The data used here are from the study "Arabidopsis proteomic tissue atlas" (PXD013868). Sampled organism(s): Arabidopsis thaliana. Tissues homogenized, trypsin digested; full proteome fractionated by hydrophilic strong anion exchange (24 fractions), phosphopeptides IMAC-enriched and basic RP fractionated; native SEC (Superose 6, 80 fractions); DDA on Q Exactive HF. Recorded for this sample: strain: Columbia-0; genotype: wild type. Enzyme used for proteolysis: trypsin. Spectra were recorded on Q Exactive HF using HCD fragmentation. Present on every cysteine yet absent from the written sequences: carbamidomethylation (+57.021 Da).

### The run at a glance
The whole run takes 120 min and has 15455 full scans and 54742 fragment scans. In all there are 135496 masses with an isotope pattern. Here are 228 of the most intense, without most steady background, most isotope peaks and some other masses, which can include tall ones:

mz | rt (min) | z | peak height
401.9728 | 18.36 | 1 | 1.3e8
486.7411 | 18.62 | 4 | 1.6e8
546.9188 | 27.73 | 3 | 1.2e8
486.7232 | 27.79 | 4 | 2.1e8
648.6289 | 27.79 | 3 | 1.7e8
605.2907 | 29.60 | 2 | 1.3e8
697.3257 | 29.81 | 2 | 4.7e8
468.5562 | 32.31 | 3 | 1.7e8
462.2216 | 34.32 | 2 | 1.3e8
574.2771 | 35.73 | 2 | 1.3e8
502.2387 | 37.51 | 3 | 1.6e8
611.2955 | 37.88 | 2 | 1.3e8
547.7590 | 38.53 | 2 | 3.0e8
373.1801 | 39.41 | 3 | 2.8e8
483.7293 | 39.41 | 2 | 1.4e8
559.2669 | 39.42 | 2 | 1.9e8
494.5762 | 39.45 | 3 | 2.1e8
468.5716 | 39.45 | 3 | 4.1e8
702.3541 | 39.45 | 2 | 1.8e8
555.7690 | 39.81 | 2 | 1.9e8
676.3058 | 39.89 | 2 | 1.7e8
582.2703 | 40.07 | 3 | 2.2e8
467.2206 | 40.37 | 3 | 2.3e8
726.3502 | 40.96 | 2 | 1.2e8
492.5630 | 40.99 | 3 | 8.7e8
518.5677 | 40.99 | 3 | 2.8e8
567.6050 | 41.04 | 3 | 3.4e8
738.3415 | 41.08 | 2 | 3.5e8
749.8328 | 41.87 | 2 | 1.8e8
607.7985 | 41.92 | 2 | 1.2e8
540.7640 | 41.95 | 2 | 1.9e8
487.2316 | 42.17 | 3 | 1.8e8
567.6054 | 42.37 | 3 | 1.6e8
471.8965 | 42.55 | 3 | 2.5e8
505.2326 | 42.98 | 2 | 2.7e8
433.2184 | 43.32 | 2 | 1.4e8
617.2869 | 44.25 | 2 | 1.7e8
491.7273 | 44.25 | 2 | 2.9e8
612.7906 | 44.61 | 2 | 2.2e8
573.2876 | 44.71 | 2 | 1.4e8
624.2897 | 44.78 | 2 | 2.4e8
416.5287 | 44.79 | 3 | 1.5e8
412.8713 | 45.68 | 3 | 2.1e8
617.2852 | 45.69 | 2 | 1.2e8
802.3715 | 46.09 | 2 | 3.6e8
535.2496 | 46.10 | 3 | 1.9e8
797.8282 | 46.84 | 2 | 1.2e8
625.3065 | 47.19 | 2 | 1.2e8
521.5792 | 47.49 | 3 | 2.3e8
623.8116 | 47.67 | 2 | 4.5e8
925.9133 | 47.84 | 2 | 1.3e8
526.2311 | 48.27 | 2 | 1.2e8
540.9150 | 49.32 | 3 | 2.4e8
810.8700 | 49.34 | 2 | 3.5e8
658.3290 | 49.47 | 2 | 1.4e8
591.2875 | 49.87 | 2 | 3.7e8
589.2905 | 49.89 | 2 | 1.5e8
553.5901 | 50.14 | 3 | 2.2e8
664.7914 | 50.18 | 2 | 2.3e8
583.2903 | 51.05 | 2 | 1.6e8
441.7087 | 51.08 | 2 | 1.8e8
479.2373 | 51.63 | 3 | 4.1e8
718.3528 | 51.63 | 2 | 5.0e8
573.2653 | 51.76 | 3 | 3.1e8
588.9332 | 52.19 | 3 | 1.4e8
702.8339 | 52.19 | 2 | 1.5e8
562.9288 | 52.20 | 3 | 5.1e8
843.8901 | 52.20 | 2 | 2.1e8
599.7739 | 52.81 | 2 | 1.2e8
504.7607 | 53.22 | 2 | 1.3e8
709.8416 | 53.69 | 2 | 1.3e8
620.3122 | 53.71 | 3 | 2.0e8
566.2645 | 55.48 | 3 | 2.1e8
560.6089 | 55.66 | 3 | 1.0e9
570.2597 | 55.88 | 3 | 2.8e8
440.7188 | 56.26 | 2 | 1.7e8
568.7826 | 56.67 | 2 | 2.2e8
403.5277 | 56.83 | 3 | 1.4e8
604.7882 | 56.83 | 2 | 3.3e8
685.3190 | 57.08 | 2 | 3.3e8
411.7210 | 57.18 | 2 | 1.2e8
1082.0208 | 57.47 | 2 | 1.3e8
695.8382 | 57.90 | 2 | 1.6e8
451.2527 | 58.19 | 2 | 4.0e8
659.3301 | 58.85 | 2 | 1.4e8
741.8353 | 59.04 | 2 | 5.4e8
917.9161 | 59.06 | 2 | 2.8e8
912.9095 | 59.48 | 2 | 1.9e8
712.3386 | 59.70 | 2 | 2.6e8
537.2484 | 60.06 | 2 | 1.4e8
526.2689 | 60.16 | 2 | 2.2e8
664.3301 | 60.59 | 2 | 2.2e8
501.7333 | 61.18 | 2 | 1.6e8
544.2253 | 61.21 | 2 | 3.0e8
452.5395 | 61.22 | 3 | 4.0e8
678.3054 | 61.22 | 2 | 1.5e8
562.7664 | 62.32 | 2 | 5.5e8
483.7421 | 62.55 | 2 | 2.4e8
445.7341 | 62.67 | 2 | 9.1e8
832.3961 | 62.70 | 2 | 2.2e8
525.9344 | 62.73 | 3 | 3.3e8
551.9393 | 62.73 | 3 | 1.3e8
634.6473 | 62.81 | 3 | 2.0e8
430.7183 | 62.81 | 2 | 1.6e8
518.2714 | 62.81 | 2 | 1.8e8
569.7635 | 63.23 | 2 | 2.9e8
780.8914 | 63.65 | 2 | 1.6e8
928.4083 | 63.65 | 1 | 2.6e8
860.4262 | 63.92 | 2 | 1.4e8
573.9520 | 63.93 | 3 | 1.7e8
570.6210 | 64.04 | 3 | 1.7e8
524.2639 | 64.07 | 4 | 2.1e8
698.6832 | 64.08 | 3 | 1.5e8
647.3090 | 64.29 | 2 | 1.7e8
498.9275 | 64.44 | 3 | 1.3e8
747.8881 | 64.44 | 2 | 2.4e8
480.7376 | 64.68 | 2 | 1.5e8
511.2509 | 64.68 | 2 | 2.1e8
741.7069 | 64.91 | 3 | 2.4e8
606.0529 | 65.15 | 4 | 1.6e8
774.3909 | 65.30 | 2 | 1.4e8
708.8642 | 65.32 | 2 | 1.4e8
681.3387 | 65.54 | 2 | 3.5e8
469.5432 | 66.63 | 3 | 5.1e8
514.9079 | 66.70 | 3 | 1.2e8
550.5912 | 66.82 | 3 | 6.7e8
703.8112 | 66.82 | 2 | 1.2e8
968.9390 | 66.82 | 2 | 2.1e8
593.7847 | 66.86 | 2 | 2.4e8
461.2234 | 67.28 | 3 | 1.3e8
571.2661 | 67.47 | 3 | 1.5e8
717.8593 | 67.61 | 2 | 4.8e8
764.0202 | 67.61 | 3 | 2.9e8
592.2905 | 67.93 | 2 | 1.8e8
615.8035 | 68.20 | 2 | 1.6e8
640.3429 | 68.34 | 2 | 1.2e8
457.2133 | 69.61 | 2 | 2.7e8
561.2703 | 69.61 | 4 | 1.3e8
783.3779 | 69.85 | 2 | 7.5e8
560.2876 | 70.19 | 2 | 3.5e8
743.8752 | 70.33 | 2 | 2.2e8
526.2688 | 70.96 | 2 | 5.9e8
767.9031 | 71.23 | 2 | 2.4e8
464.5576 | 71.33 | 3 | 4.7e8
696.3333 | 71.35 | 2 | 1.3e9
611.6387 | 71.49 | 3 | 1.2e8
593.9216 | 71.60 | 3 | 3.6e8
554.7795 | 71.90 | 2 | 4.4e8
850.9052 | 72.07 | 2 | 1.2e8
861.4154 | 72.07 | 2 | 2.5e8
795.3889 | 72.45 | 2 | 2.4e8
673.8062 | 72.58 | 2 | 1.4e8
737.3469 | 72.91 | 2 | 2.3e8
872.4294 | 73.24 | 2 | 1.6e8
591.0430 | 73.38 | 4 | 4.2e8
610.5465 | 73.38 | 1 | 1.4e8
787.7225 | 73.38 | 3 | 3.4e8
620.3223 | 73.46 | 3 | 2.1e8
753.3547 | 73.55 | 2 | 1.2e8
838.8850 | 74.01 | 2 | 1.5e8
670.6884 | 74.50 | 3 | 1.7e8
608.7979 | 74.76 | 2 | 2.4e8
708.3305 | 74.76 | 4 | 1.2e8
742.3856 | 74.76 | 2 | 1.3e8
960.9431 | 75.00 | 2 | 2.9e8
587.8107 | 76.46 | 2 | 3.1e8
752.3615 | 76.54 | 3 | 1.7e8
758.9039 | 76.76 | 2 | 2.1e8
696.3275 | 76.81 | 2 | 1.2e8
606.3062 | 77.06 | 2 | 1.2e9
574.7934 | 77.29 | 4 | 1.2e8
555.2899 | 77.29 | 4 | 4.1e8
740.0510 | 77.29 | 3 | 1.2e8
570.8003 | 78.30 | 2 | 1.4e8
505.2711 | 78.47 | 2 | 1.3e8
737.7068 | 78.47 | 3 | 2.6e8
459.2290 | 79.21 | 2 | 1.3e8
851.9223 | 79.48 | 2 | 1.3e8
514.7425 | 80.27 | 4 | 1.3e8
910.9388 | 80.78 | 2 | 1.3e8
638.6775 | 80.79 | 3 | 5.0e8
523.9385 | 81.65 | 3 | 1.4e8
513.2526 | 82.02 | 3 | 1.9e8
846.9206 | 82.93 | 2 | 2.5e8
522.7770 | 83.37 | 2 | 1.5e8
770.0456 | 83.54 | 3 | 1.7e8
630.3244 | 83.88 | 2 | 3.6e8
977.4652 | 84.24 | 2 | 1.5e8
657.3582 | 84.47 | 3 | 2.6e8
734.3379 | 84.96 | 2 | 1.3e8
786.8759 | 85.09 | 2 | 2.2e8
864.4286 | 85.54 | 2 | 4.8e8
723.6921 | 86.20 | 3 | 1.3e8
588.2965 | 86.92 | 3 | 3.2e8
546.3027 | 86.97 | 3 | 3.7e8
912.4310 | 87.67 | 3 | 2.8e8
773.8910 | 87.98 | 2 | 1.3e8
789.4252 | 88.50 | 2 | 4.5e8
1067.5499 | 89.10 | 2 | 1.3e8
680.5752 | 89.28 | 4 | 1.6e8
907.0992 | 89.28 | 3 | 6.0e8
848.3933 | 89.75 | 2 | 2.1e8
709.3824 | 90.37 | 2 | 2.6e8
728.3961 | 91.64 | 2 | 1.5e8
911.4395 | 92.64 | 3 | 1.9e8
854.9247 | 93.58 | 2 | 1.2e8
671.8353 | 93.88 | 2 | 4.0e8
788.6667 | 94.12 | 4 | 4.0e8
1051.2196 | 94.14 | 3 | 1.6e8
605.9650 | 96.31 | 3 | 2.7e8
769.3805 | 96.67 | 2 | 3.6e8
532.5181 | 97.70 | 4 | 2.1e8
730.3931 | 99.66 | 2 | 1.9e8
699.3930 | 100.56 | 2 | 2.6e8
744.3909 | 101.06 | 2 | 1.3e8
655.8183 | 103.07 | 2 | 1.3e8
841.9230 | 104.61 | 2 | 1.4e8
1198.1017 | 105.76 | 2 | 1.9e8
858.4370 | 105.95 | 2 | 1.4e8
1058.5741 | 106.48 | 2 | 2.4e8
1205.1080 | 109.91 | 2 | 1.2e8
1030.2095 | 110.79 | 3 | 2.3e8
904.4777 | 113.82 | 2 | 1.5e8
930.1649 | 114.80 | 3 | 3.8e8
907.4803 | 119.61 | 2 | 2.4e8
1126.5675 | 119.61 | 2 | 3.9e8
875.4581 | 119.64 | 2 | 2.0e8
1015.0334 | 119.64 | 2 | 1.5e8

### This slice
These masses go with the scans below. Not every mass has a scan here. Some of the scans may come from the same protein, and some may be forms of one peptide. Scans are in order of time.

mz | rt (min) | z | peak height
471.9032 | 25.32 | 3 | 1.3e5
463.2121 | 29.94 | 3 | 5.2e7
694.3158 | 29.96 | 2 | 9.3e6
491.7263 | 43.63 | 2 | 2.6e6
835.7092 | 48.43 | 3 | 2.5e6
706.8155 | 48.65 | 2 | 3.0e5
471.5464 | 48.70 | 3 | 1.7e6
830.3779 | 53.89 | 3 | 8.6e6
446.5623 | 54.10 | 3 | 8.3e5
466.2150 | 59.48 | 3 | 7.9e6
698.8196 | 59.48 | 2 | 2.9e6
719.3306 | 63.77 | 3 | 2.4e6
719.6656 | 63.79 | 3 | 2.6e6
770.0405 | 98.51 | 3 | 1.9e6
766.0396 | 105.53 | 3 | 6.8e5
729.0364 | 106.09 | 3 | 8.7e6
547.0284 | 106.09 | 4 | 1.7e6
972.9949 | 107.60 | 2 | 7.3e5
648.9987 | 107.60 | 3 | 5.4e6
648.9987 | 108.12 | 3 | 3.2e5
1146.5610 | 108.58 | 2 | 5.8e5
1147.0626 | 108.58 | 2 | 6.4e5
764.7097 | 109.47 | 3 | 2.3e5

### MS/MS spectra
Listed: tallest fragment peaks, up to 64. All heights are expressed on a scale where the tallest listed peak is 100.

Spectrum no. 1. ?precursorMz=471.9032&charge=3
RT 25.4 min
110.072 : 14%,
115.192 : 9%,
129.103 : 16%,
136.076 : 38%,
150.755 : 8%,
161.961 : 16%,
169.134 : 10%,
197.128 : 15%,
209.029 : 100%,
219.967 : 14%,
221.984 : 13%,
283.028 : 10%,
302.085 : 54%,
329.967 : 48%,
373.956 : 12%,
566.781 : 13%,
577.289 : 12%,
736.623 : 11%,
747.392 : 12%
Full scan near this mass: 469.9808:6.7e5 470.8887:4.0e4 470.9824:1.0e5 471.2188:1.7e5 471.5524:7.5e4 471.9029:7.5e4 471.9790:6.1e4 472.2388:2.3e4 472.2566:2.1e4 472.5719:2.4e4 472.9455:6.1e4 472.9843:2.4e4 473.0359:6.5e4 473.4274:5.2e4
Annotated peaks: none made
Interpretation: unidentified

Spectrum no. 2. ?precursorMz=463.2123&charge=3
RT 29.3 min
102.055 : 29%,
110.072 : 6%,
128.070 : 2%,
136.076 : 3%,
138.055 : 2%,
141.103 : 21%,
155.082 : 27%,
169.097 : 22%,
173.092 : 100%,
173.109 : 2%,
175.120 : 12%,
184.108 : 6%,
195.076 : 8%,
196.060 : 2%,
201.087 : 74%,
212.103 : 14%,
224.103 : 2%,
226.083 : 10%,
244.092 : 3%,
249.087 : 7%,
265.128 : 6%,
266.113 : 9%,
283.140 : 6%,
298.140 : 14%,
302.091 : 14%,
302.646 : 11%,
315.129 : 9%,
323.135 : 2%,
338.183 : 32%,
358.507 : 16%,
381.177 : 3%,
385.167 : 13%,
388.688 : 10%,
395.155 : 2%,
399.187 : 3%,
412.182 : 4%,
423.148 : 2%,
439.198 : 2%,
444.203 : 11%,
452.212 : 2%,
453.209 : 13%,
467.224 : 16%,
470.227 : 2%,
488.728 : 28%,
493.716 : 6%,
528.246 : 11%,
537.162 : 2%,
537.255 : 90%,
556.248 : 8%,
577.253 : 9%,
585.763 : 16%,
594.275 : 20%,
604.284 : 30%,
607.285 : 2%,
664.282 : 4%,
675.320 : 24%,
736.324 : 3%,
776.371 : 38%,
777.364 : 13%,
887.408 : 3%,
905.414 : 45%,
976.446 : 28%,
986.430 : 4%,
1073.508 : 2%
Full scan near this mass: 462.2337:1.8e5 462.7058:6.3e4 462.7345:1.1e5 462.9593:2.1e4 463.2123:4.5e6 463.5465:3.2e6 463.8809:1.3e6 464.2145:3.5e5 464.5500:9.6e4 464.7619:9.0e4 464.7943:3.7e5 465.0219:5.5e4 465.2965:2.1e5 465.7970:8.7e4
Annotated peaks: y1 (175.120) | y2 (338.183) | y3 (467.224) | y4 (604.284) | y4²⁺ (302.646) | y5 (675.320) | y6 (776.371) | y6²⁺ (388.688) | y7 (905.414) | y7²⁺ (453.209) | y8 (976.446) | y8²⁺ (488.728) | y9 (1073.508) | y9²⁺ (537.255) | y9³⁺ (358.507) | y10²⁺ (594.275) | b2 (201.087) | b3 (315.129) | b4 (412.182) | y7-H2O (887.408) | y7-H2O²⁺ (444.203) | y9-H2O²⁺ (528.246) | y10-NH3²⁺ (585.763) | b4-NH3 (395.155) | a2 (173.092) | internal PA-CO (141.103) | internal PA (169.097) | internal NP-CO (184.108) | internal NP (212.103) | internal EN-H2O (226.083) | internal EN (244.092) | internal NPA (283.140) | internal PAE (298.140) | internal PAET (399.187) | internal PAETA (470.227) | internal PAETAH (607.285) | imm. E (102.055) | imm. H (110.072) | imm. Y (136.076)
Interpretation: AENPAETAHEYR (99%)
From: Uridine 5'-monophosphate synthase (PYRE-F, Q42586)

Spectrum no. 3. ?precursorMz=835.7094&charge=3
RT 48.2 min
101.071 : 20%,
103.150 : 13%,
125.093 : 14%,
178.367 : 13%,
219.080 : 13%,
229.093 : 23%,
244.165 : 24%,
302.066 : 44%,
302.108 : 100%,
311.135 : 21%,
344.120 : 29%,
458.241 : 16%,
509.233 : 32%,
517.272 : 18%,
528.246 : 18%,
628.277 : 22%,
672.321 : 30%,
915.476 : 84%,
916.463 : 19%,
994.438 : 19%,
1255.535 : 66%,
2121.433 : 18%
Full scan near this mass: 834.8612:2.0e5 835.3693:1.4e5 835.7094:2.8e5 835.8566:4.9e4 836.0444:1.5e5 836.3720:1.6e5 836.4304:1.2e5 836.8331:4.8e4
Annotated peaks: y2 (244.165) | y9 (915.476) | y9²⁺ (458.241) | b2 (219.080) | b19²⁺ (994.438) | imm. Q (101.071)
Interpretation: AM(+15.99)TDAHSLASETDDQPSTLGTDPK at M+1 (60%); something unlisted (40%)
From: TNF receptor-associated factor homolog 1b (TRAF1B, A8MQL1), if the peptide is right

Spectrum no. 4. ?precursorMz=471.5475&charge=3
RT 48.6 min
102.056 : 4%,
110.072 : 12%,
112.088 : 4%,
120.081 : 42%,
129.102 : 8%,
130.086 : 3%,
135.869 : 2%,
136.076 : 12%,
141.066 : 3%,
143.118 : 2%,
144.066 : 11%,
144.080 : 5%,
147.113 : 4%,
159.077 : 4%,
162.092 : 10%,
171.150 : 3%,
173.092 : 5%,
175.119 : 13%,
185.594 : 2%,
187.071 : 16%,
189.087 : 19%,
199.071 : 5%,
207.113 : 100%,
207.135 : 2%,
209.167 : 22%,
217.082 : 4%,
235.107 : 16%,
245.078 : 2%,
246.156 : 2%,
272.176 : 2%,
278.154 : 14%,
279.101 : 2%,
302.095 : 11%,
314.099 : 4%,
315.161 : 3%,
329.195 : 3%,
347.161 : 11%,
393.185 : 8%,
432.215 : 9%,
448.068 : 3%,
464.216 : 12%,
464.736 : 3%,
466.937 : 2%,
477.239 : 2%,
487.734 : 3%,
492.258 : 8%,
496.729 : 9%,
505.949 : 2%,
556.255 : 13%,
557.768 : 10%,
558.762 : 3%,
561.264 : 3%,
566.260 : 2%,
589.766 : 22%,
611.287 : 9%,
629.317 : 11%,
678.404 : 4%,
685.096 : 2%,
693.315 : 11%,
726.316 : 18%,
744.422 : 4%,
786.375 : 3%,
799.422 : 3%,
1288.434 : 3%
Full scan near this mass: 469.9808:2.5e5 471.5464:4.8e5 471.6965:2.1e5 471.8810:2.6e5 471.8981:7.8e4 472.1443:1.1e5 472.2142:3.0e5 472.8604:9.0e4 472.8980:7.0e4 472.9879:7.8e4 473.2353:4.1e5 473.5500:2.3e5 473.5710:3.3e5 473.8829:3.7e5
Annotated peaks: y1 (175.119) | y2 (246.156) | y4 (556.255) | y5 (693.315) | y5²⁺ (347.161) | y7²⁺ (432.215) | y8²⁺ (496.729) | y10²⁺ (589.766) | b2 (235.107) | y3-CH4SO (329.195) | y4-CH4SO (492.258) | y5-CH4SO (629.317) | y5-CH4SO²⁺ (315.161) | y7-CH4SO (799.422) | y8-CH4SO²⁺ (464.736) | y8-H2O²⁺ (487.734) | y10-CH4SO²⁺ (557.768) | a2 (207.113) | internal GE-CO (159.077) | internal GE (187.071) | imm. E (102.056) | imm. H (110.072) | imm. R-NH3 (112.088) | imm. F (120.081) | imm. Y (136.076)
Interpretation: SFGEEGLHYM(+15.99)AR (99%)
From: TNF receptor-associated factor homolog 1b (TRAF1B, A8MQL1)

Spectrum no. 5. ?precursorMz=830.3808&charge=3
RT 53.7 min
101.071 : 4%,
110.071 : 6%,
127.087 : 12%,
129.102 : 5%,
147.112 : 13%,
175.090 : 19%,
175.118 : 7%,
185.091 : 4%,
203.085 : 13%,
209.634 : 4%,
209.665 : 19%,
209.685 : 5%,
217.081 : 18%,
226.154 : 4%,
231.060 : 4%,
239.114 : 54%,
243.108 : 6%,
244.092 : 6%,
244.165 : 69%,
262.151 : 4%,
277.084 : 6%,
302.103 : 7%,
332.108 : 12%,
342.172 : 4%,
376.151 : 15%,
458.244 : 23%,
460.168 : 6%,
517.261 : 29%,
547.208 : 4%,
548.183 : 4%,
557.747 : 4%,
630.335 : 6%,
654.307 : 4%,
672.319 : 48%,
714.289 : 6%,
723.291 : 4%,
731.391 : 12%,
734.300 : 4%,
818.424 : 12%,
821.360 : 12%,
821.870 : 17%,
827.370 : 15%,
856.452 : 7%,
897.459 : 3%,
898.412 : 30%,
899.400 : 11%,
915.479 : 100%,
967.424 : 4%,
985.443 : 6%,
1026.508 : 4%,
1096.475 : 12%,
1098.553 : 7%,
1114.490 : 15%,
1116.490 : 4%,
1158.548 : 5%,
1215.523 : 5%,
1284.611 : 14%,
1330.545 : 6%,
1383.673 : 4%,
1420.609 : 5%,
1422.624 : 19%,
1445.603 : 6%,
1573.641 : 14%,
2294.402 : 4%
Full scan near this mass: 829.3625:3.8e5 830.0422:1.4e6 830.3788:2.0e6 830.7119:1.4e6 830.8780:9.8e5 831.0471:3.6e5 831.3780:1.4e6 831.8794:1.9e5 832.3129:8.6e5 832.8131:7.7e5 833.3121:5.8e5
Annotated peaks: y1 (147.112) | y2 (244.165) | y5 (517.261) | y6 (630.335) | y7 (731.391) | y8 (818.424) | y9 (915.479) | y9²⁺ (458.244) | y11 (1158.548) | b2 (203.085) | b7 (714.289) | b8 (827.370) | b9 (898.412) | b10 (985.443) | b11 (1114.490) | b11²⁺ (557.747) | b12 (1215.523) | b13 (1330.545) | b14 (1445.603) | b14²⁺ (723.291) | b15 (1573.641) | y1-H2O (129.102) | y2-H2O (226.154) | y3-NH3 (342.172) | y9-H2O (897.459) | y10-NH3 (1026.508) | b10-H2O (967.424) | b11-H2O (1096.475) | a2 (175.090) | internal PS (185.091) | internal TD (217.081) | internal DD (231.060) | internal DQ (244.092) | internal TDD (332.108) | internal TDDQ (460.168) | imm. Q (101.071) | imm. H (110.071)
Interpretation: AMTDAHSLASETDDQPSTLGTDPK at M+1 (99%)
From: TNF receptor-associated factor homolog 1b (TRAF1B, A8MQL1)

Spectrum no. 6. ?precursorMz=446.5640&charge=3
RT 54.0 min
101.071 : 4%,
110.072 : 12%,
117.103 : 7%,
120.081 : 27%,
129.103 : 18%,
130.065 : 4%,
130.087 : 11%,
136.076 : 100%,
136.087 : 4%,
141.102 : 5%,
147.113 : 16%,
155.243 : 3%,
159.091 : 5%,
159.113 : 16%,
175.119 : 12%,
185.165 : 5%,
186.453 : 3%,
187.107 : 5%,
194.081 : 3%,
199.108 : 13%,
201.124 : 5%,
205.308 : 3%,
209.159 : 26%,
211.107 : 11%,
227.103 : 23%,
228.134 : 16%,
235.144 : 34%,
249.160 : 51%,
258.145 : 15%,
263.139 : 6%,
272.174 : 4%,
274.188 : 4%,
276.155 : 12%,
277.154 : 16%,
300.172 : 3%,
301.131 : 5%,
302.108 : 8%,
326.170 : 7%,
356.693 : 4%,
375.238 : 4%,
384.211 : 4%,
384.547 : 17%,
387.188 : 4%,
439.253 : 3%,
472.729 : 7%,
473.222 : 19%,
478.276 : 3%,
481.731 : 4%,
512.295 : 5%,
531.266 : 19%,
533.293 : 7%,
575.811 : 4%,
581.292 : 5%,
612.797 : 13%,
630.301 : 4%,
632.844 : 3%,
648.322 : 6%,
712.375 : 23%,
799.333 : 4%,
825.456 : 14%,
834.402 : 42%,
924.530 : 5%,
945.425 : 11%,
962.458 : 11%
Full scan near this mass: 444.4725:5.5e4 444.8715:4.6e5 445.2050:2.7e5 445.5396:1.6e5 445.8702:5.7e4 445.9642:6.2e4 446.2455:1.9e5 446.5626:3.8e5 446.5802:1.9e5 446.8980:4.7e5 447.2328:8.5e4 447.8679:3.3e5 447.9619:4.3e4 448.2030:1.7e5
Annotated peaks: y1 (147.113) | y2 (276.155) | y4 (533.293) | y5 (648.322) | y6 (834.402) | y7 (962.458) | y7²⁺ (481.731) | y8²⁺ (531.266) | y9²⁺ (612.797) | b2 (277.154) | y1-H2O (129.103) | y1-NH3 (130.087) | y2-H2O (258.145) | y3-H2O (387.188) | y5-H2O (630.301) | y7-NH3 (945.425) | y7-H2O²⁺ (472.729) | y7-NH3²⁺ (473.222) | a2 (249.160) | internal VQ (228.134) | internal YV-CO (235.144) | internal YV (263.139) | imm. Q (101.071) | imm. Y (136.076) | imm. W (159.091)
Interpretation: LYVQWDKEEK (99%)
From: Putative pentatricopeptide repeat-containing protein At3g15200 (At3g15200, Q9LIL5)
Further peaks fit a co-eluting peptide: VSPEVIAEHTVR/3 at m/z 446.24, with y1 (175.119) | b2 (187.107) | y2 (274.188) | y3 (375.238) | y4 (512.295) | y6 (712.375) | y7 (825.456) | y8 (924.530)

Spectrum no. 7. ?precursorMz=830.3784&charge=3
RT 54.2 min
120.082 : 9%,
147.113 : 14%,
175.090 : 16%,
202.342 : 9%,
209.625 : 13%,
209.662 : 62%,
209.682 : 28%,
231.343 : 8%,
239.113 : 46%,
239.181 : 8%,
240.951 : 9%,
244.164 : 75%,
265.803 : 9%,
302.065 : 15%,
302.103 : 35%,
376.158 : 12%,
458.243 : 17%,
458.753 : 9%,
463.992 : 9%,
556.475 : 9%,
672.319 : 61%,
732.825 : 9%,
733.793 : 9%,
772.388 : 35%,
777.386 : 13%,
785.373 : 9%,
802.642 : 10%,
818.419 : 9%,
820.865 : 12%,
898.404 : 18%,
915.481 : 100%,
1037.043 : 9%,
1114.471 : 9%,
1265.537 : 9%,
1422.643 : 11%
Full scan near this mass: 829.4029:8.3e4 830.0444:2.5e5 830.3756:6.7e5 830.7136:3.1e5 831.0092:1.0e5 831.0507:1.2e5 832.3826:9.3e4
Annotated peaks: y1 (147.113) | y2 (244.164) | y8 (818.419) | y9 (915.481) | y9²⁺ (458.243) | b9 (898.404) | b11 (1114.471) | a2 (175.090)
Interpretation: AMTDAHSLASETDDQPSTLGTDPK at M+1 (90%)
From: TNF receptor-associated factor homolog 1b (TRAF1B, A8MQL1)

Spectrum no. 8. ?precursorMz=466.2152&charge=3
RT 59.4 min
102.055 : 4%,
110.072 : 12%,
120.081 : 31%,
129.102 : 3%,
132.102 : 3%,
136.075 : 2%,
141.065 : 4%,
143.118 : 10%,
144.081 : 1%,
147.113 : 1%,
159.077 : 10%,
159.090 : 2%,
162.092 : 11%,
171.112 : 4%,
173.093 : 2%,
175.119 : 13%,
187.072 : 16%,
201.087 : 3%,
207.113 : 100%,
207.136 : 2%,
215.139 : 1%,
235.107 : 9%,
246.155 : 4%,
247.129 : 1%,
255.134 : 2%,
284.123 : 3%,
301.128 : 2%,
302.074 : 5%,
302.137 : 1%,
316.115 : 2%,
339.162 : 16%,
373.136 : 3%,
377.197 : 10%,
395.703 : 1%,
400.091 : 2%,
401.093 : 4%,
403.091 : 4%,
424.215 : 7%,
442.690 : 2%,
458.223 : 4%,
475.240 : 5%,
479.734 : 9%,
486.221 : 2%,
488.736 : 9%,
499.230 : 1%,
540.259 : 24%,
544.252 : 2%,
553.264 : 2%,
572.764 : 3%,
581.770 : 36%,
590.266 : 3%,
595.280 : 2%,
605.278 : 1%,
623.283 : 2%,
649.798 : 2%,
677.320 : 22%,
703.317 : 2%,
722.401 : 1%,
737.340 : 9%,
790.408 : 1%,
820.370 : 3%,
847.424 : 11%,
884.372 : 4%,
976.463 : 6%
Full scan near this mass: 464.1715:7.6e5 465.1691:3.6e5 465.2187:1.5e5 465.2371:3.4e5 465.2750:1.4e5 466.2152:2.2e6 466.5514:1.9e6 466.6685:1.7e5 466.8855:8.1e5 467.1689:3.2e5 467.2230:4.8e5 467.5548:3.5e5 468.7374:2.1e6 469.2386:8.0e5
Relative to scan 4, this peptide measures about 16.00 Da lighter. Recurring here: scan 4's b2, y1 and y2. Shifted by that mass, divided by the ion's charge: that scan's y4 to 540.259, y5 to 677.320, y5²⁺ to 339.162, y7²⁺ to 424.215, y8²⁺ to 488.736.
Annotated peaks: y1 (175.119) | y2 (246.155) | y3 (377.197) | y4 (540.259) | y5 (677.320) | y5²⁺ (339.162) | y6 (790.408) | y6²⁺ (395.703) | y7 (847.424) | y7²⁺ (424.215) | y8 (976.463) | y8²⁺ (488.736) | y9²⁺ (553.264) | y10²⁺ (581.770) | b2 (235.107) | y8-H2O²⁺ (479.734) | y9-H2O²⁺ (544.252) | y10-H2O²⁺ (572.764) | a2 (207.113) | internal GE-CO (159.077) | internal GE (187.072) | internal HY (301.128) | internal GEE (316.115) | internal GEEG (373.136) | imm. E (102.055) | imm. H (110.072) | imm. F (120.081) | imm. Y (136.075)
Interpretation: SFGEEGLHYMAR (99%)
From: TNF receptor-associated factor homolog 1b (TRAF1B, A8MQL1)
Further peaks fit a co-eluting peptide: VAETLM(+15.99)FDYHR/3 at m/z 466.55, with b2 (171.112) | y3 (475.240) | y4 (590.266) | y5 (737.340) | y6 (884.372)

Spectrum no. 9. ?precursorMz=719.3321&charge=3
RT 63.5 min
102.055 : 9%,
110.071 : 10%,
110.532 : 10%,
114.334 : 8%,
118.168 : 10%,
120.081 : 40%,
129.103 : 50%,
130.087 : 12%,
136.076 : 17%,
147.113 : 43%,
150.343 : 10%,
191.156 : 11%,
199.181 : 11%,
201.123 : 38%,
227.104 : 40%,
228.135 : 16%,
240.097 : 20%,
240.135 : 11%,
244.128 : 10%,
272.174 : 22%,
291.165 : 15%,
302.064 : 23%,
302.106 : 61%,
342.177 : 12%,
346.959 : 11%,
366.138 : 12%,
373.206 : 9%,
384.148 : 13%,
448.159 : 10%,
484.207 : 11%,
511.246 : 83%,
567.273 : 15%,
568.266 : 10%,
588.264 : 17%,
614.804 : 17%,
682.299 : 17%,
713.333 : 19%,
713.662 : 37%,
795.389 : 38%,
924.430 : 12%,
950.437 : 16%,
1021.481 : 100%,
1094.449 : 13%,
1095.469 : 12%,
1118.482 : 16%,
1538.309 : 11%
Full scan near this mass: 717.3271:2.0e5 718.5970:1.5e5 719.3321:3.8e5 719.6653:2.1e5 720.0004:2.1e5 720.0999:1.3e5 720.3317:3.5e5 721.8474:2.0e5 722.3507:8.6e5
Annotated peaks: y1 (147.113) | y3 (291.165) | y5 (567.273) | y6 (682.299) | y7 (795.389) | y8 (924.430) | y9 (1021.481) | y9²⁺ (511.246) | y18²⁺ (950.437) | y1-H2O (129.103) | y1-NH3 (130.087) | b2-NH3 (240.097) | b4-NH3 (384.148) | b11-NH3 (1118.482) | parent-H2O³⁺ (713.333) | parent-NH3³⁺ (713.662) | internal EP (227.104) | internal DK (244.128) | imm. E (102.055) | imm. F (120.081)
Interpretation: QQSGFSDKAGEPELDFESGK (90%)
From: Probable rRNA-processing protein EBP2 homolog (EBP2, Q9LUJ5)

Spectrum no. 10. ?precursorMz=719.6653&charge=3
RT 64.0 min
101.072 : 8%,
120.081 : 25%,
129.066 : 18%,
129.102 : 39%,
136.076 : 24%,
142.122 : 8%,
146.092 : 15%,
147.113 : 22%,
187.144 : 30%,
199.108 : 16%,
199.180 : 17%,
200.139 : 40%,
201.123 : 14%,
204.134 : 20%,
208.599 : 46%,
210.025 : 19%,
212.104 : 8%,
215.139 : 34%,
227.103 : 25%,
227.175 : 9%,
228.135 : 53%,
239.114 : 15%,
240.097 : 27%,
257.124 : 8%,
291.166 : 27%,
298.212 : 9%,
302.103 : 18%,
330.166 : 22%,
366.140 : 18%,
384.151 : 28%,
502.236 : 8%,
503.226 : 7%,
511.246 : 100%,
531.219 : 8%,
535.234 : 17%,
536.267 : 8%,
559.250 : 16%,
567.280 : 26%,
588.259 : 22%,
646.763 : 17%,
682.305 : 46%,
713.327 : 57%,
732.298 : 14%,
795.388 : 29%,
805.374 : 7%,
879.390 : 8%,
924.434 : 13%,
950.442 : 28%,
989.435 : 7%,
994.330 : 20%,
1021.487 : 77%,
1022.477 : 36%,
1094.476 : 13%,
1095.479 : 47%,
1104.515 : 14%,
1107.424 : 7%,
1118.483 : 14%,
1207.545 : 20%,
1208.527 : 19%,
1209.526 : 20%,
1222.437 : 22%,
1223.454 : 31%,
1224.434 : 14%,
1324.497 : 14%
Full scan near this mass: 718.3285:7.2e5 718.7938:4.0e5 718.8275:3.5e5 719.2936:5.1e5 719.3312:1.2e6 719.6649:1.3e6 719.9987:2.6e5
Annotated peaks: y1 (147.113) | y2 (204.134) | y3 (291.166) | y5 (567.280) | y6 (682.305) | y7 (795.388) | y8 (924.434) | y9 (1021.487) | y9²⁺ (511.246) | y11 (1207.545) | y18²⁺ (950.442) | b2 (257.124) | y1-H2O (129.102) | y9-H2O²⁺ (502.236) | b2-H2O (239.114) | b2-NH3 (240.097) | b4-NH3 (384.151) | b5-NH3 (531.219) | b7-H2O (732.298) | b10-NH3 (989.435) | b11-NH3 (1118.483) | b11-H2O²⁺ (559.250) | a1 (101.072) | parent-H2O³⁺ (713.327) | internal AG (129.066) | internal EP-CO (199.108) | internal KA (200.139) | internal EP (227.103) | imm. F (120.081)
Interpretation: QQSGFSDKAGEPELDFESGK at M+1 (99%)
From: Probable rRNA-processing protein EBP2 homolog (EBP2, Q9LUJ5)

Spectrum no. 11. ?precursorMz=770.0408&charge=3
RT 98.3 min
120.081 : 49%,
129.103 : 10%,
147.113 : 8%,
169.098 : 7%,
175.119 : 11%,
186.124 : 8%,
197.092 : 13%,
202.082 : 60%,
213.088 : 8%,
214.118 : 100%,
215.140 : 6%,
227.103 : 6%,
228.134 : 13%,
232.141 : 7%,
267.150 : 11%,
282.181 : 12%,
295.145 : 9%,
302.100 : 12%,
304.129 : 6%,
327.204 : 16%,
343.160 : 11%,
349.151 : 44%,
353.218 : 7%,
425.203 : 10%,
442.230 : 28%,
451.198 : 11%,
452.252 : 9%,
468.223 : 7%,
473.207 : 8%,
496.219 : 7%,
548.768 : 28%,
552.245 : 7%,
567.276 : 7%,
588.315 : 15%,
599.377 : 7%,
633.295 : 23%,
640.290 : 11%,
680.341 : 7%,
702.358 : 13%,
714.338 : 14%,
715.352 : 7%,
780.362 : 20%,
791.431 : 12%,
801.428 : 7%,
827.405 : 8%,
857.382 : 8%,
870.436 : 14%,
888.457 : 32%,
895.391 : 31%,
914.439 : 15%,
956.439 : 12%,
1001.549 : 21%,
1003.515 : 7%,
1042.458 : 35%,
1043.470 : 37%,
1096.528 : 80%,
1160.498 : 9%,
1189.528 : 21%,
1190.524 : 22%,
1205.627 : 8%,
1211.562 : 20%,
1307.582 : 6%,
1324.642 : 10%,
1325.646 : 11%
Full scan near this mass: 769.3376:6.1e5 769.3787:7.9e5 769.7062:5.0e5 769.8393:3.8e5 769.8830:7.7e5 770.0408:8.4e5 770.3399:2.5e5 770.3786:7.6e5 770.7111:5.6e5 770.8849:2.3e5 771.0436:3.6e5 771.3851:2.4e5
Annotated peaks: y1 (147.113) | y5 (588.315) | y6 (702.358) | y7 (801.428) | y8 (888.457) | y9 (1001.549) | y11 (1205.627) | b8 (857.382) | b9 (956.439) | b10²⁺ (552.245) | b11 (1160.498) | b12 (1307.582) | y1-H2O (129.103) | y8-H2O (870.436) | imm. F (120.081)
Interpretation: IADAHSDFVM(+15.99)GFISVNPASWK (99%)
From: Uridine 5'-monophosphate synthase (PYRE-F, Q42586)
Further peaks fit a co-eluting peptide: SNFFFDFGNTEGR/2 at m/z 769.34, with y1 (175.119) | b2 (202.082) | y2 (232.141) | b3 (349.151) | b4 (496.219) | y6 (633.295) | y7 (780.362) | y8 (895.391) | y9 (1042.458) | y10 (1189.528)

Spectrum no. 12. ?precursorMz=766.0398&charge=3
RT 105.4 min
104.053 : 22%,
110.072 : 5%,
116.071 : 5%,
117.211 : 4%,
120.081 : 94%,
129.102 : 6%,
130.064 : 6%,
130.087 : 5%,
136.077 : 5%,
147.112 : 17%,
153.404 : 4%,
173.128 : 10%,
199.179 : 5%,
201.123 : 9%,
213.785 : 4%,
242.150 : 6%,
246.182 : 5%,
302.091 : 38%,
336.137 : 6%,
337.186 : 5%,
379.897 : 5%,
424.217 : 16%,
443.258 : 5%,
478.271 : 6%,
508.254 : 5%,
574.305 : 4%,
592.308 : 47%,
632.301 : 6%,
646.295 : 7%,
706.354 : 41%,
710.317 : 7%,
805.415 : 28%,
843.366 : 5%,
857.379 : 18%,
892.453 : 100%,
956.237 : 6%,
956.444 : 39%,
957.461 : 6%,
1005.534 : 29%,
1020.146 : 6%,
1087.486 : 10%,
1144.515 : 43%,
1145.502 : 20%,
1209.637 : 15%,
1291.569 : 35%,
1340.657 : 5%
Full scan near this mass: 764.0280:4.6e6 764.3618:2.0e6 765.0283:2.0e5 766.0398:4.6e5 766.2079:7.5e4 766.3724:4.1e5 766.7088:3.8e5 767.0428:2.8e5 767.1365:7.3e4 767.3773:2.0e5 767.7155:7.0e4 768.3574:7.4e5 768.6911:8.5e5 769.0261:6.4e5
Compared with scan 11, this peptide measures about 12.00 Da lighter. Recurring here: scan 11's b8, b9 and y1.
Annotated peaks: y1 (147.112) | y2 (337.186) | y3 (424.217) | y5 (592.308) | y6 (706.354) | y7 (805.415) | y8 (892.453) | y9 (1005.534) | y11 (1209.637) | y12 (1340.657) | b5 (508.254) | b7 (710.317) | b8 (857.379) | b9 (956.444) | b10 (1087.486) | b11 (1144.515) | b12 (1291.569) | b12²⁺ (646.295) | y1-H2O (129.102) | y1-NH3 (130.087) | y5-H2O (574.305) | internal IS-CO (173.128) | internal IS (201.123) | internal MGF (336.137) | imm. M (104.053) | imm. H (110.072) | imm. F (120.081)
Interpretation: IADAHSDFVMGFISVNPASW(+3.99)K (90%)
From: Uridine 5'-monophosphate synthase (PYRE-F, Q42586)

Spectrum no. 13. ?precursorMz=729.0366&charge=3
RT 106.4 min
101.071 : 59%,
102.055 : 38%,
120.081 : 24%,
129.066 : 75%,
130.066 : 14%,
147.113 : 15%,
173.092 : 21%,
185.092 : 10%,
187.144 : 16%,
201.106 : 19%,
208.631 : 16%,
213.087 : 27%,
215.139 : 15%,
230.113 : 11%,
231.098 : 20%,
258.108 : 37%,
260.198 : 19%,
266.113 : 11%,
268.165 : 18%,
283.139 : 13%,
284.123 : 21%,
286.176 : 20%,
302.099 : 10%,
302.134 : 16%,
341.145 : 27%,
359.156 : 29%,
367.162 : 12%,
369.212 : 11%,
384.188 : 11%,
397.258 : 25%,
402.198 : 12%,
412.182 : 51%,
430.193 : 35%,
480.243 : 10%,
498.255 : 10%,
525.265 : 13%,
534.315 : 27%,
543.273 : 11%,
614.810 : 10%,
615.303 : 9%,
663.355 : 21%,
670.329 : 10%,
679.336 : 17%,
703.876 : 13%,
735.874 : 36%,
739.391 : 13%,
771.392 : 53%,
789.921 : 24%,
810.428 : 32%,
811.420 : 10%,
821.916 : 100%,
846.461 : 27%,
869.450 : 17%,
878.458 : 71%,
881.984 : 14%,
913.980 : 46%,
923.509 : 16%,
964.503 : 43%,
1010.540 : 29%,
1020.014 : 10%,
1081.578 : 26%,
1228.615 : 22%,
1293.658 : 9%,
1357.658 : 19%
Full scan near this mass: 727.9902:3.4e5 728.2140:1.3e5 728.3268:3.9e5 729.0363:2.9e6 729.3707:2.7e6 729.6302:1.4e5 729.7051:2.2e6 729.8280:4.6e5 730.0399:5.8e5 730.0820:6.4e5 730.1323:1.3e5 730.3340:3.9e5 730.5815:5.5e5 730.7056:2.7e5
Annotated peaks: y1 (147.113) | y2 (260.198) | y3 (397.258) | y4 (534.315) | y5 (663.355) | y6 (810.428) | y7 (923.509) | y8 (1010.540) | y9 (1081.578) | y10 (1228.615) | y10²⁺ (614.810) | y11 (1357.658) | y11²⁺ (679.336) | y12²⁺ (735.874) | y13²⁺ (771.392) | y14²⁺ (821.916) | y15²⁺ (878.458) | y16²⁺ (913.980) | y17²⁺ (964.503) | b2 (129.066) | b3 (258.108) | b4 (359.156) | b5 (430.193) | b6 (543.273) | y11-CH4SO (1293.658) | y11-H2O²⁺ (670.329) | y12-CH4SO²⁺ (703.876) | y13-CH4SO²⁺ (739.391) | y14-CH4SO²⁺ (789.921) | y15-CH4SO²⁺ (846.461) | y15-H2O²⁺ (869.450) | y16-CH4SO²⁺ (881.984) | b4-H2O (341.145) | b5-H2O (412.182) | b6-H2O (525.265) | a2 (101.071) | a3 (230.113) | a5 (402.198) | internal TA (173.092) | internal LT-CO (187.144) | internal ET-H2O (213.087) | internal LT (215.139) | internal ET (231.098) | internal TAL-H2O (268.165) | internal AET-H2O (284.123) | internal TAL (286.176) | internal AET (302.134) | imm. E (102.055) | imm. F (120.081)
Interpretation: GAETALTALEM(+15.99)ASLFEHHLK (99%)
From: 6,7-dimethyl-8-ribityllumazine synthase, chloroplastic (At2g44050, O80575)

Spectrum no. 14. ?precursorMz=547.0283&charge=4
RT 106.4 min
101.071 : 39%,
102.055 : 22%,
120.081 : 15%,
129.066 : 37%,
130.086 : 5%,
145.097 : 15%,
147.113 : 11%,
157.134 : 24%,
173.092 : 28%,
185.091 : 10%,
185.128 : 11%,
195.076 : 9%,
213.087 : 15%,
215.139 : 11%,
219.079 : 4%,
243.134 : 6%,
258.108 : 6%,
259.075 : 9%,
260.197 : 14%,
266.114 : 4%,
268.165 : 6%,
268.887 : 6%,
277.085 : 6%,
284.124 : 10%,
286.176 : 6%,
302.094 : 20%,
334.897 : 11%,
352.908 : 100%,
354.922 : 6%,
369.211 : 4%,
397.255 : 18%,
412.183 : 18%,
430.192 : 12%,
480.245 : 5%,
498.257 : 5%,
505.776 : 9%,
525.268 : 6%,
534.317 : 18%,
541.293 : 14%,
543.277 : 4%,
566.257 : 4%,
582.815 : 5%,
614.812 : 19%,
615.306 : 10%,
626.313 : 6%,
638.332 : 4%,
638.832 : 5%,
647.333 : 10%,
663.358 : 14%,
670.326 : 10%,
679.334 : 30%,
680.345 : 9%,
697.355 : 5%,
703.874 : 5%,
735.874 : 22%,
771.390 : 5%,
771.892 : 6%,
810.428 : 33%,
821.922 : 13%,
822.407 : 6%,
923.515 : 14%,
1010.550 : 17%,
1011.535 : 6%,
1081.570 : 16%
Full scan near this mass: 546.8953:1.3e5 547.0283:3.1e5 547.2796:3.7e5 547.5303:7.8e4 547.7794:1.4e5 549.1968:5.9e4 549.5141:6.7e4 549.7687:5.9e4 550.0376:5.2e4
Same neutral mass as scan 13, in a different charge state and at about the same time. Shared peaks include scan 13's y7, y8, y9, y10²⁺, y11²⁺, y12²⁺, y13²⁺ and y14²⁺.
Annotated peaks: y1 (147.113) | y2 (260.197) | y3 (397.255) | y4 (534.317) | y5 (663.358) | y6 (810.428) | y7 (923.515) | y8 (1010.550) | y8²⁺ (505.776) | y9 (1081.570) | y9²⁺ (541.293) | y10²⁺ (614.812) | y11²⁺ (679.334) | y12²⁺ (735.874) | y13²⁺ (771.390) | y14²⁺ (821.922) | b2 (129.066) | b3 (258.108) | b5 (430.192) | b6 (543.277) | b19³⁺ (680.345) | y1-NH3 (130.086) | y10-CH4SO²⁺ (582.815) | y11-CH4SO²⁺ (647.333) | y11-H2O²⁺ (670.326) | y12-CH4SO²⁺ (703.874) | b5-H2O (412.183) | b6-H2O (525.268) | b7-H2O (626.313) | b8-H2O (697.355) | a2 (101.071) | internal TA-CO (145.097) | internal AL-CO (157.134) | internal TA (173.092) | internal AL (185.128) | internal LT (215.139) | internal M(+15.99)A (219.079) | internal LE (243.134) | internal EM(+15.99)-H2O (259.075) | internal TAL-H2O (268.165) | internal EM(+15.99) (277.085) | internal TAL (286.176) | imm. E (102.055) | imm. F (120.081) | y13²⁺+i (771.892)
Interpretation: GAETALTALEM(+15.99)ASLFEHHLK (99%)
From: 6,7-dimethyl-8-ribityllumazine synthase, chloroplastic (At2g44050, O80575)

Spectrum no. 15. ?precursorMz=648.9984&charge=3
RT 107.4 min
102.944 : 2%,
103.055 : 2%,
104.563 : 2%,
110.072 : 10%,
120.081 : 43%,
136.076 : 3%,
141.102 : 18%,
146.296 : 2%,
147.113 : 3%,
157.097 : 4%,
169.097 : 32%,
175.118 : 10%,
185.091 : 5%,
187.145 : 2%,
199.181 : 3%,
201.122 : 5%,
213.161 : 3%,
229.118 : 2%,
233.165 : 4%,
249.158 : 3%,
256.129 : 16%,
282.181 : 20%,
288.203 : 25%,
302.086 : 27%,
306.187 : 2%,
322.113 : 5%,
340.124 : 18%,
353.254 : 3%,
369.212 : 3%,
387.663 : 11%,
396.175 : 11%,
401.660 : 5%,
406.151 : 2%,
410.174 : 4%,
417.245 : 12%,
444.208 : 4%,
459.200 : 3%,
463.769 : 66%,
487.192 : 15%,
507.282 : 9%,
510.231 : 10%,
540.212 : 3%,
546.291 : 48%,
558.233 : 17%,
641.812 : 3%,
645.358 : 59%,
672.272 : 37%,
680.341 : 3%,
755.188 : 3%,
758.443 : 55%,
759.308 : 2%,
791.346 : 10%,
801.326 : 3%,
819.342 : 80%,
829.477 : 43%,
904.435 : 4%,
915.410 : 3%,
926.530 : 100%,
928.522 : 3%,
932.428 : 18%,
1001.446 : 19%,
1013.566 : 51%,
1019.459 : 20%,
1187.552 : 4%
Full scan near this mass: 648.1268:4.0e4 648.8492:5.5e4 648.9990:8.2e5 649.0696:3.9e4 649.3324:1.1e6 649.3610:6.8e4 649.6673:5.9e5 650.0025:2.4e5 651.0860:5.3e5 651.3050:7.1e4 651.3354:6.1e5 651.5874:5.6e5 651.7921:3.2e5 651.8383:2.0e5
Annotated peaks: y1 (175.118) | y2 (288.203) | y3 (417.245) | y4 (546.291) | y5 (645.358) | y6 (758.443) | y7 (829.477) | y8 (926.530) | y8²⁺ (463.769) | y9 (1013.566) | y9²⁺ (507.282) | b3 (340.124) | b4 (487.192) | b5 (558.233) | b6 (672.272) | b7 (819.342) | b7²⁺ (410.174) | b8 (932.428) | b9 (1019.459) | b9²⁺ (510.231) | b11 (1187.552) | b3-H2O (322.113) | b5-H2O (540.212) | b7-H2O (801.326) | b7-NH3²⁺ (401.660) | b8-NH3 (915.410) | b9-H2O (1001.446) | b12-H2O²⁺ (641.812) | a4 (459.200) | a7 (791.346) | a8 (904.435) | internal PA-CO (141.102) | internal SP-CO (157.097) | internal PA (169.097) | internal SP (185.091) | internal LS (201.122) | internal LV (213.161) | internal VE (229.118) | internal SPA (256.129) | internal PAL (282.181) | internal LSPA (369.212) | imm. H (110.072) | imm. F (120.081)
Interpretation: DSHFANFLSPALVEELR (99%)
From: Alpha/beta-Hydrolases superfamily protein (At3g48410, A0A1I9LMU3)

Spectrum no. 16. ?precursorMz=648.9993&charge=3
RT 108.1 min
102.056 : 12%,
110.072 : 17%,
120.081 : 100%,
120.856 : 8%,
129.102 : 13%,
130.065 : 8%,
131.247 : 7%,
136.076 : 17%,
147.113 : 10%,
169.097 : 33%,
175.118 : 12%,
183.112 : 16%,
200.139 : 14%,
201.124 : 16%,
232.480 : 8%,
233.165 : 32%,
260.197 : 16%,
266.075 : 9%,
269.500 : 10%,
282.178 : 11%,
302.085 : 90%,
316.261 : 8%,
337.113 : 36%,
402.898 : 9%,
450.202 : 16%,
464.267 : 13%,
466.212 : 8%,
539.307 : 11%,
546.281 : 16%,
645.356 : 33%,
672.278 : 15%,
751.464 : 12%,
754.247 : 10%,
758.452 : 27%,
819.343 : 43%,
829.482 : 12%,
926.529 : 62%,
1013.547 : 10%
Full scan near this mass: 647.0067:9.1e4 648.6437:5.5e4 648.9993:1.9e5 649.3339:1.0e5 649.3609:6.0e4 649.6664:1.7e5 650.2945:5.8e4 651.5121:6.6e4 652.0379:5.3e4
The same precursor as scan 15. Shared peaks include scan 15's b7, y1, y4, y5, y6, y7, y8 and y9.
Annotated peaks: y1 (175.118) | y4 (546.281) | y5 (645.356) | y6 (758.452) | y7 (829.482) | y8 (926.529) | y9 (1013.547) | b6 (672.278) | b7 (819.343) | internal PA (169.097) | internal LS-H2O (183.112) | internal LS (201.124) | imm. E (102.056) | imm. H (110.072) | imm. F (120.081)
Interpretation: DSHFANFLSPALVEELR (99%)
From: Alpha/beta-Hydrolases superfamily protein (At3g48410, A0A1I9LMU3)

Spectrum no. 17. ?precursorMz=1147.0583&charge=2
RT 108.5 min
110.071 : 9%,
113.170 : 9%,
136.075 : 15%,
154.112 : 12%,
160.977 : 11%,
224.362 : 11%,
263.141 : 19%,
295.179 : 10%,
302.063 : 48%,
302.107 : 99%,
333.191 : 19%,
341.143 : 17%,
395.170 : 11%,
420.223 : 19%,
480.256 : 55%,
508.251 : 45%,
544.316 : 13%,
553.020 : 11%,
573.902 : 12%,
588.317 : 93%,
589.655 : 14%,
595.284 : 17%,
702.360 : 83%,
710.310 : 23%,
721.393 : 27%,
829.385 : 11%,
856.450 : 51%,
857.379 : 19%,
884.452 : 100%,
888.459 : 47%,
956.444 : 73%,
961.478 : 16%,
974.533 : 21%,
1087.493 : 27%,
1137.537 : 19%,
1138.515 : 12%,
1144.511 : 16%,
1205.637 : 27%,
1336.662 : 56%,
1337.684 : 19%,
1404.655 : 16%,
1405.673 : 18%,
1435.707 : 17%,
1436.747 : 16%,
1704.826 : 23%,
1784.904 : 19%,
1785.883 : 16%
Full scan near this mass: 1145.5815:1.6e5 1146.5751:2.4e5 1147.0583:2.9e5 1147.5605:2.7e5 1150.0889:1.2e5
Annotated peaks: y2 (333.191) | y3 (420.223) | y5 (588.317) | y6 (702.360) | y8 (888.459) | y11 (1205.637) | y12 (1336.662) | y17²⁺ (961.478) | b5 (508.251) | b6 (595.284) | b7 (710.310) | b8 (857.379) | b9 (956.444) | b10 (1087.493) | b11 (1144.511) | b13 (1404.655) | b16 (1704.826) | a5 (480.256) | a8 (829.385) | parent-H2O²⁺ (1137.537) | internal ADAH (395.170) | imm. H (110.071)
Interpretation: IADAHSDFVMGFISVNPASWK at M+1 (99%)
From: Uridine 5'-monophosphate synthase (PYRE-F, Q42586)

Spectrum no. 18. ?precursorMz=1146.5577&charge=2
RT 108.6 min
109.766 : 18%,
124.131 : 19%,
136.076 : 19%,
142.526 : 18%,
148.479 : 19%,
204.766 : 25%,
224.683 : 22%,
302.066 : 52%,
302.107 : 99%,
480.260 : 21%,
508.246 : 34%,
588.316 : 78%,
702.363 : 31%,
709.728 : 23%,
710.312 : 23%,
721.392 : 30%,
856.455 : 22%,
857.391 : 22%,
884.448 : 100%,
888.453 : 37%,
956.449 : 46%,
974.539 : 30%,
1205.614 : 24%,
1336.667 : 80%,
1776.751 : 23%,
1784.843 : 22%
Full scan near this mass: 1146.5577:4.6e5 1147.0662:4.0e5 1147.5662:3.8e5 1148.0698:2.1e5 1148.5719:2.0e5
Relative to scan 12, the neutral mass is about 4.00 Da lighter. Recurring here: that scan's b5, b7, b8 and b9. Moved by the same mass: scan 12's y5 to 588.316, y6 to 702.363, y8 to 888.453, y11 to 1205.614, y12 to 1336.667.
Annotated peaks: y5 (588.316) | y6 (702.363) | y8 (888.453) | y11 (1205.614) | y12 (1336.667) | y16 (1784.843) | b5 (508.246) | b7 (710.312) | b8 (857.391) | b9 (956.449) | a5 (480.260)
Interpretation: IADAHSDFVMGFISVNPASWK (90%)
From: Uridine 5'-monophosphate synthase (PYRE-F, Q42586)

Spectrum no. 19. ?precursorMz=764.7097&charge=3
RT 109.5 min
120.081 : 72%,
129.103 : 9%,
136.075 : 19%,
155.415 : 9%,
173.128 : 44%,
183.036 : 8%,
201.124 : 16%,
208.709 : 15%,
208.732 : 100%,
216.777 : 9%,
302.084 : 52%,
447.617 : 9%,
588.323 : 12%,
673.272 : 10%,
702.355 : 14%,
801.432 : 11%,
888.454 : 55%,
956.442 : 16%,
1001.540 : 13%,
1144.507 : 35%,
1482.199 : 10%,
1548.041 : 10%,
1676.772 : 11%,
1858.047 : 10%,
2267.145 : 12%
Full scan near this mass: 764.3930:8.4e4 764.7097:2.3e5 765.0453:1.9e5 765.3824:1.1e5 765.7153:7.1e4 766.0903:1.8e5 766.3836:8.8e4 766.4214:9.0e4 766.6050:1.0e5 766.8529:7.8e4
Same neutral mass as scan 18, at another charge. Recurring here: scan 18's b9, y6 and y8.
Annotated peaks: y6 (702.355) | y7 (801.432) | y8 (888.454) | y9 (1001.540) | b9 (956.442) | b11 (1144.507) | y1-H2O (129.103) | imm. F (120.081)
Interpretation: IADAHSDFVMGFISVNPASWK (90%)
From: Uridine 5'-monophosphate synthase (PYRE-F, Q42586)

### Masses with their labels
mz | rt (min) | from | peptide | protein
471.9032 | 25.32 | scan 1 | unlabelled | -
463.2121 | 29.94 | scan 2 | AENPAETAHEYR | PYRE-F
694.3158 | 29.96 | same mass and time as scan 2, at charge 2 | AENPAETAHEYR | PYRE-F
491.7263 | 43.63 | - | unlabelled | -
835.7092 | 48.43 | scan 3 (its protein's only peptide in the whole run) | AM(+15.99)TDAHSLASETDDQPSTLGTDPK at M+1 (uncertain) | TRAF1B, if the peptide is right (rests on one peptide)
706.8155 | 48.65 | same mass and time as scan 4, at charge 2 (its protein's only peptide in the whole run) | SFGEEGLHYM(+15.99)AR | TRAF1B (rests on one peptide)
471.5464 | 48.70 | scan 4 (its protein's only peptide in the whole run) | SFGEEGLHYM(+15.99)AR | TRAF1B (rests on one peptide)
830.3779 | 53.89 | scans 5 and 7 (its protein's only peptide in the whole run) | AMTDAHSLASETDDQPSTLGTDPK at M+1 | TRAF1B (rests on one peptide)
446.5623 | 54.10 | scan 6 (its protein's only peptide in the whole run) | LYVQWDKEEK | At3g15200 (rests on one peptide)
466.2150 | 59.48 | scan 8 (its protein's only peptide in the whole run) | SFGEEGLHYMAR | TRAF1B (rests on one peptide)
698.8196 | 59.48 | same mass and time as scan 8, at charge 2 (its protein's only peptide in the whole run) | SFGEEGLHYMAR | TRAF1B (rests on one peptide)
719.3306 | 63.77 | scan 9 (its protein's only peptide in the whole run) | QQSGFSDKAGEPELDFESGK | EBP2 (rests on one peptide)
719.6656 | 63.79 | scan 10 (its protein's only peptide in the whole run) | QQSGFSDKAGEPELDFESGK at M+1 | EBP2 (rests on one peptide)
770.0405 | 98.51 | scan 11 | IADAHSDFVM(+15.99)GFISVNPASWK | PYRE-F
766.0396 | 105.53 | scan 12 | IADAHSDFVMGFISVNPASW(+3.99)K | PYRE-F
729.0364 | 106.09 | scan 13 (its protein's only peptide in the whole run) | GAETALTALEM(+15.99)ASLFEHHLK | At2g44050 (rests on one peptide)
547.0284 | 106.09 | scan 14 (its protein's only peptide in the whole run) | GAETALTALEM(+15.99)ASLFEHHLK | At2g44050 (rests on one peptide)
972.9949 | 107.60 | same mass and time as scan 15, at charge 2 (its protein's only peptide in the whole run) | DSHFANFLSPALVEELR | Alpha/beta-Hydrolases superfamily protein (A0A1I9LMU3) (rests on one peptide)
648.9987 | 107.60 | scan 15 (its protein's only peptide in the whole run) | DSHFANFLSPALVEELR | Alpha/beta-Hydrolases superfamily protein (A0A1I9LMU3) (rests on one peptide)
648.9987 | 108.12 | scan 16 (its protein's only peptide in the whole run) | DSHFANFLSPALVEELR | Alpha/beta-Hydrolases superfamily protein (A0A1I9LMU3) (rests on one peptide)
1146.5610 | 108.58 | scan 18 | IADAHSDFVMGFISVNPASWK | PYRE-F
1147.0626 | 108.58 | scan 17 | IADAHSDFVMGFISVNPASWK at M+1 | PYRE-F
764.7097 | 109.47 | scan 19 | IADAHSDFVMGFISVNPASWK | PYRE-F

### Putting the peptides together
- Scans 2, 11, 12, 17, 18 and 19: 2 peptides of Uridine 5'-monophosphate synthase (PYRE-F, Q42586). These scans cover residues 380-400 and 452-463 of its 476 residues.
- Scans 4, 5, 7 and 8: 2 peptides of TNF receptor-associated factor homolog 1b (TRAF1B, A8MQL1). These scans cover residues 631-654 and 1001-1012 of its 1082 residues. Scan 3 may belong here too.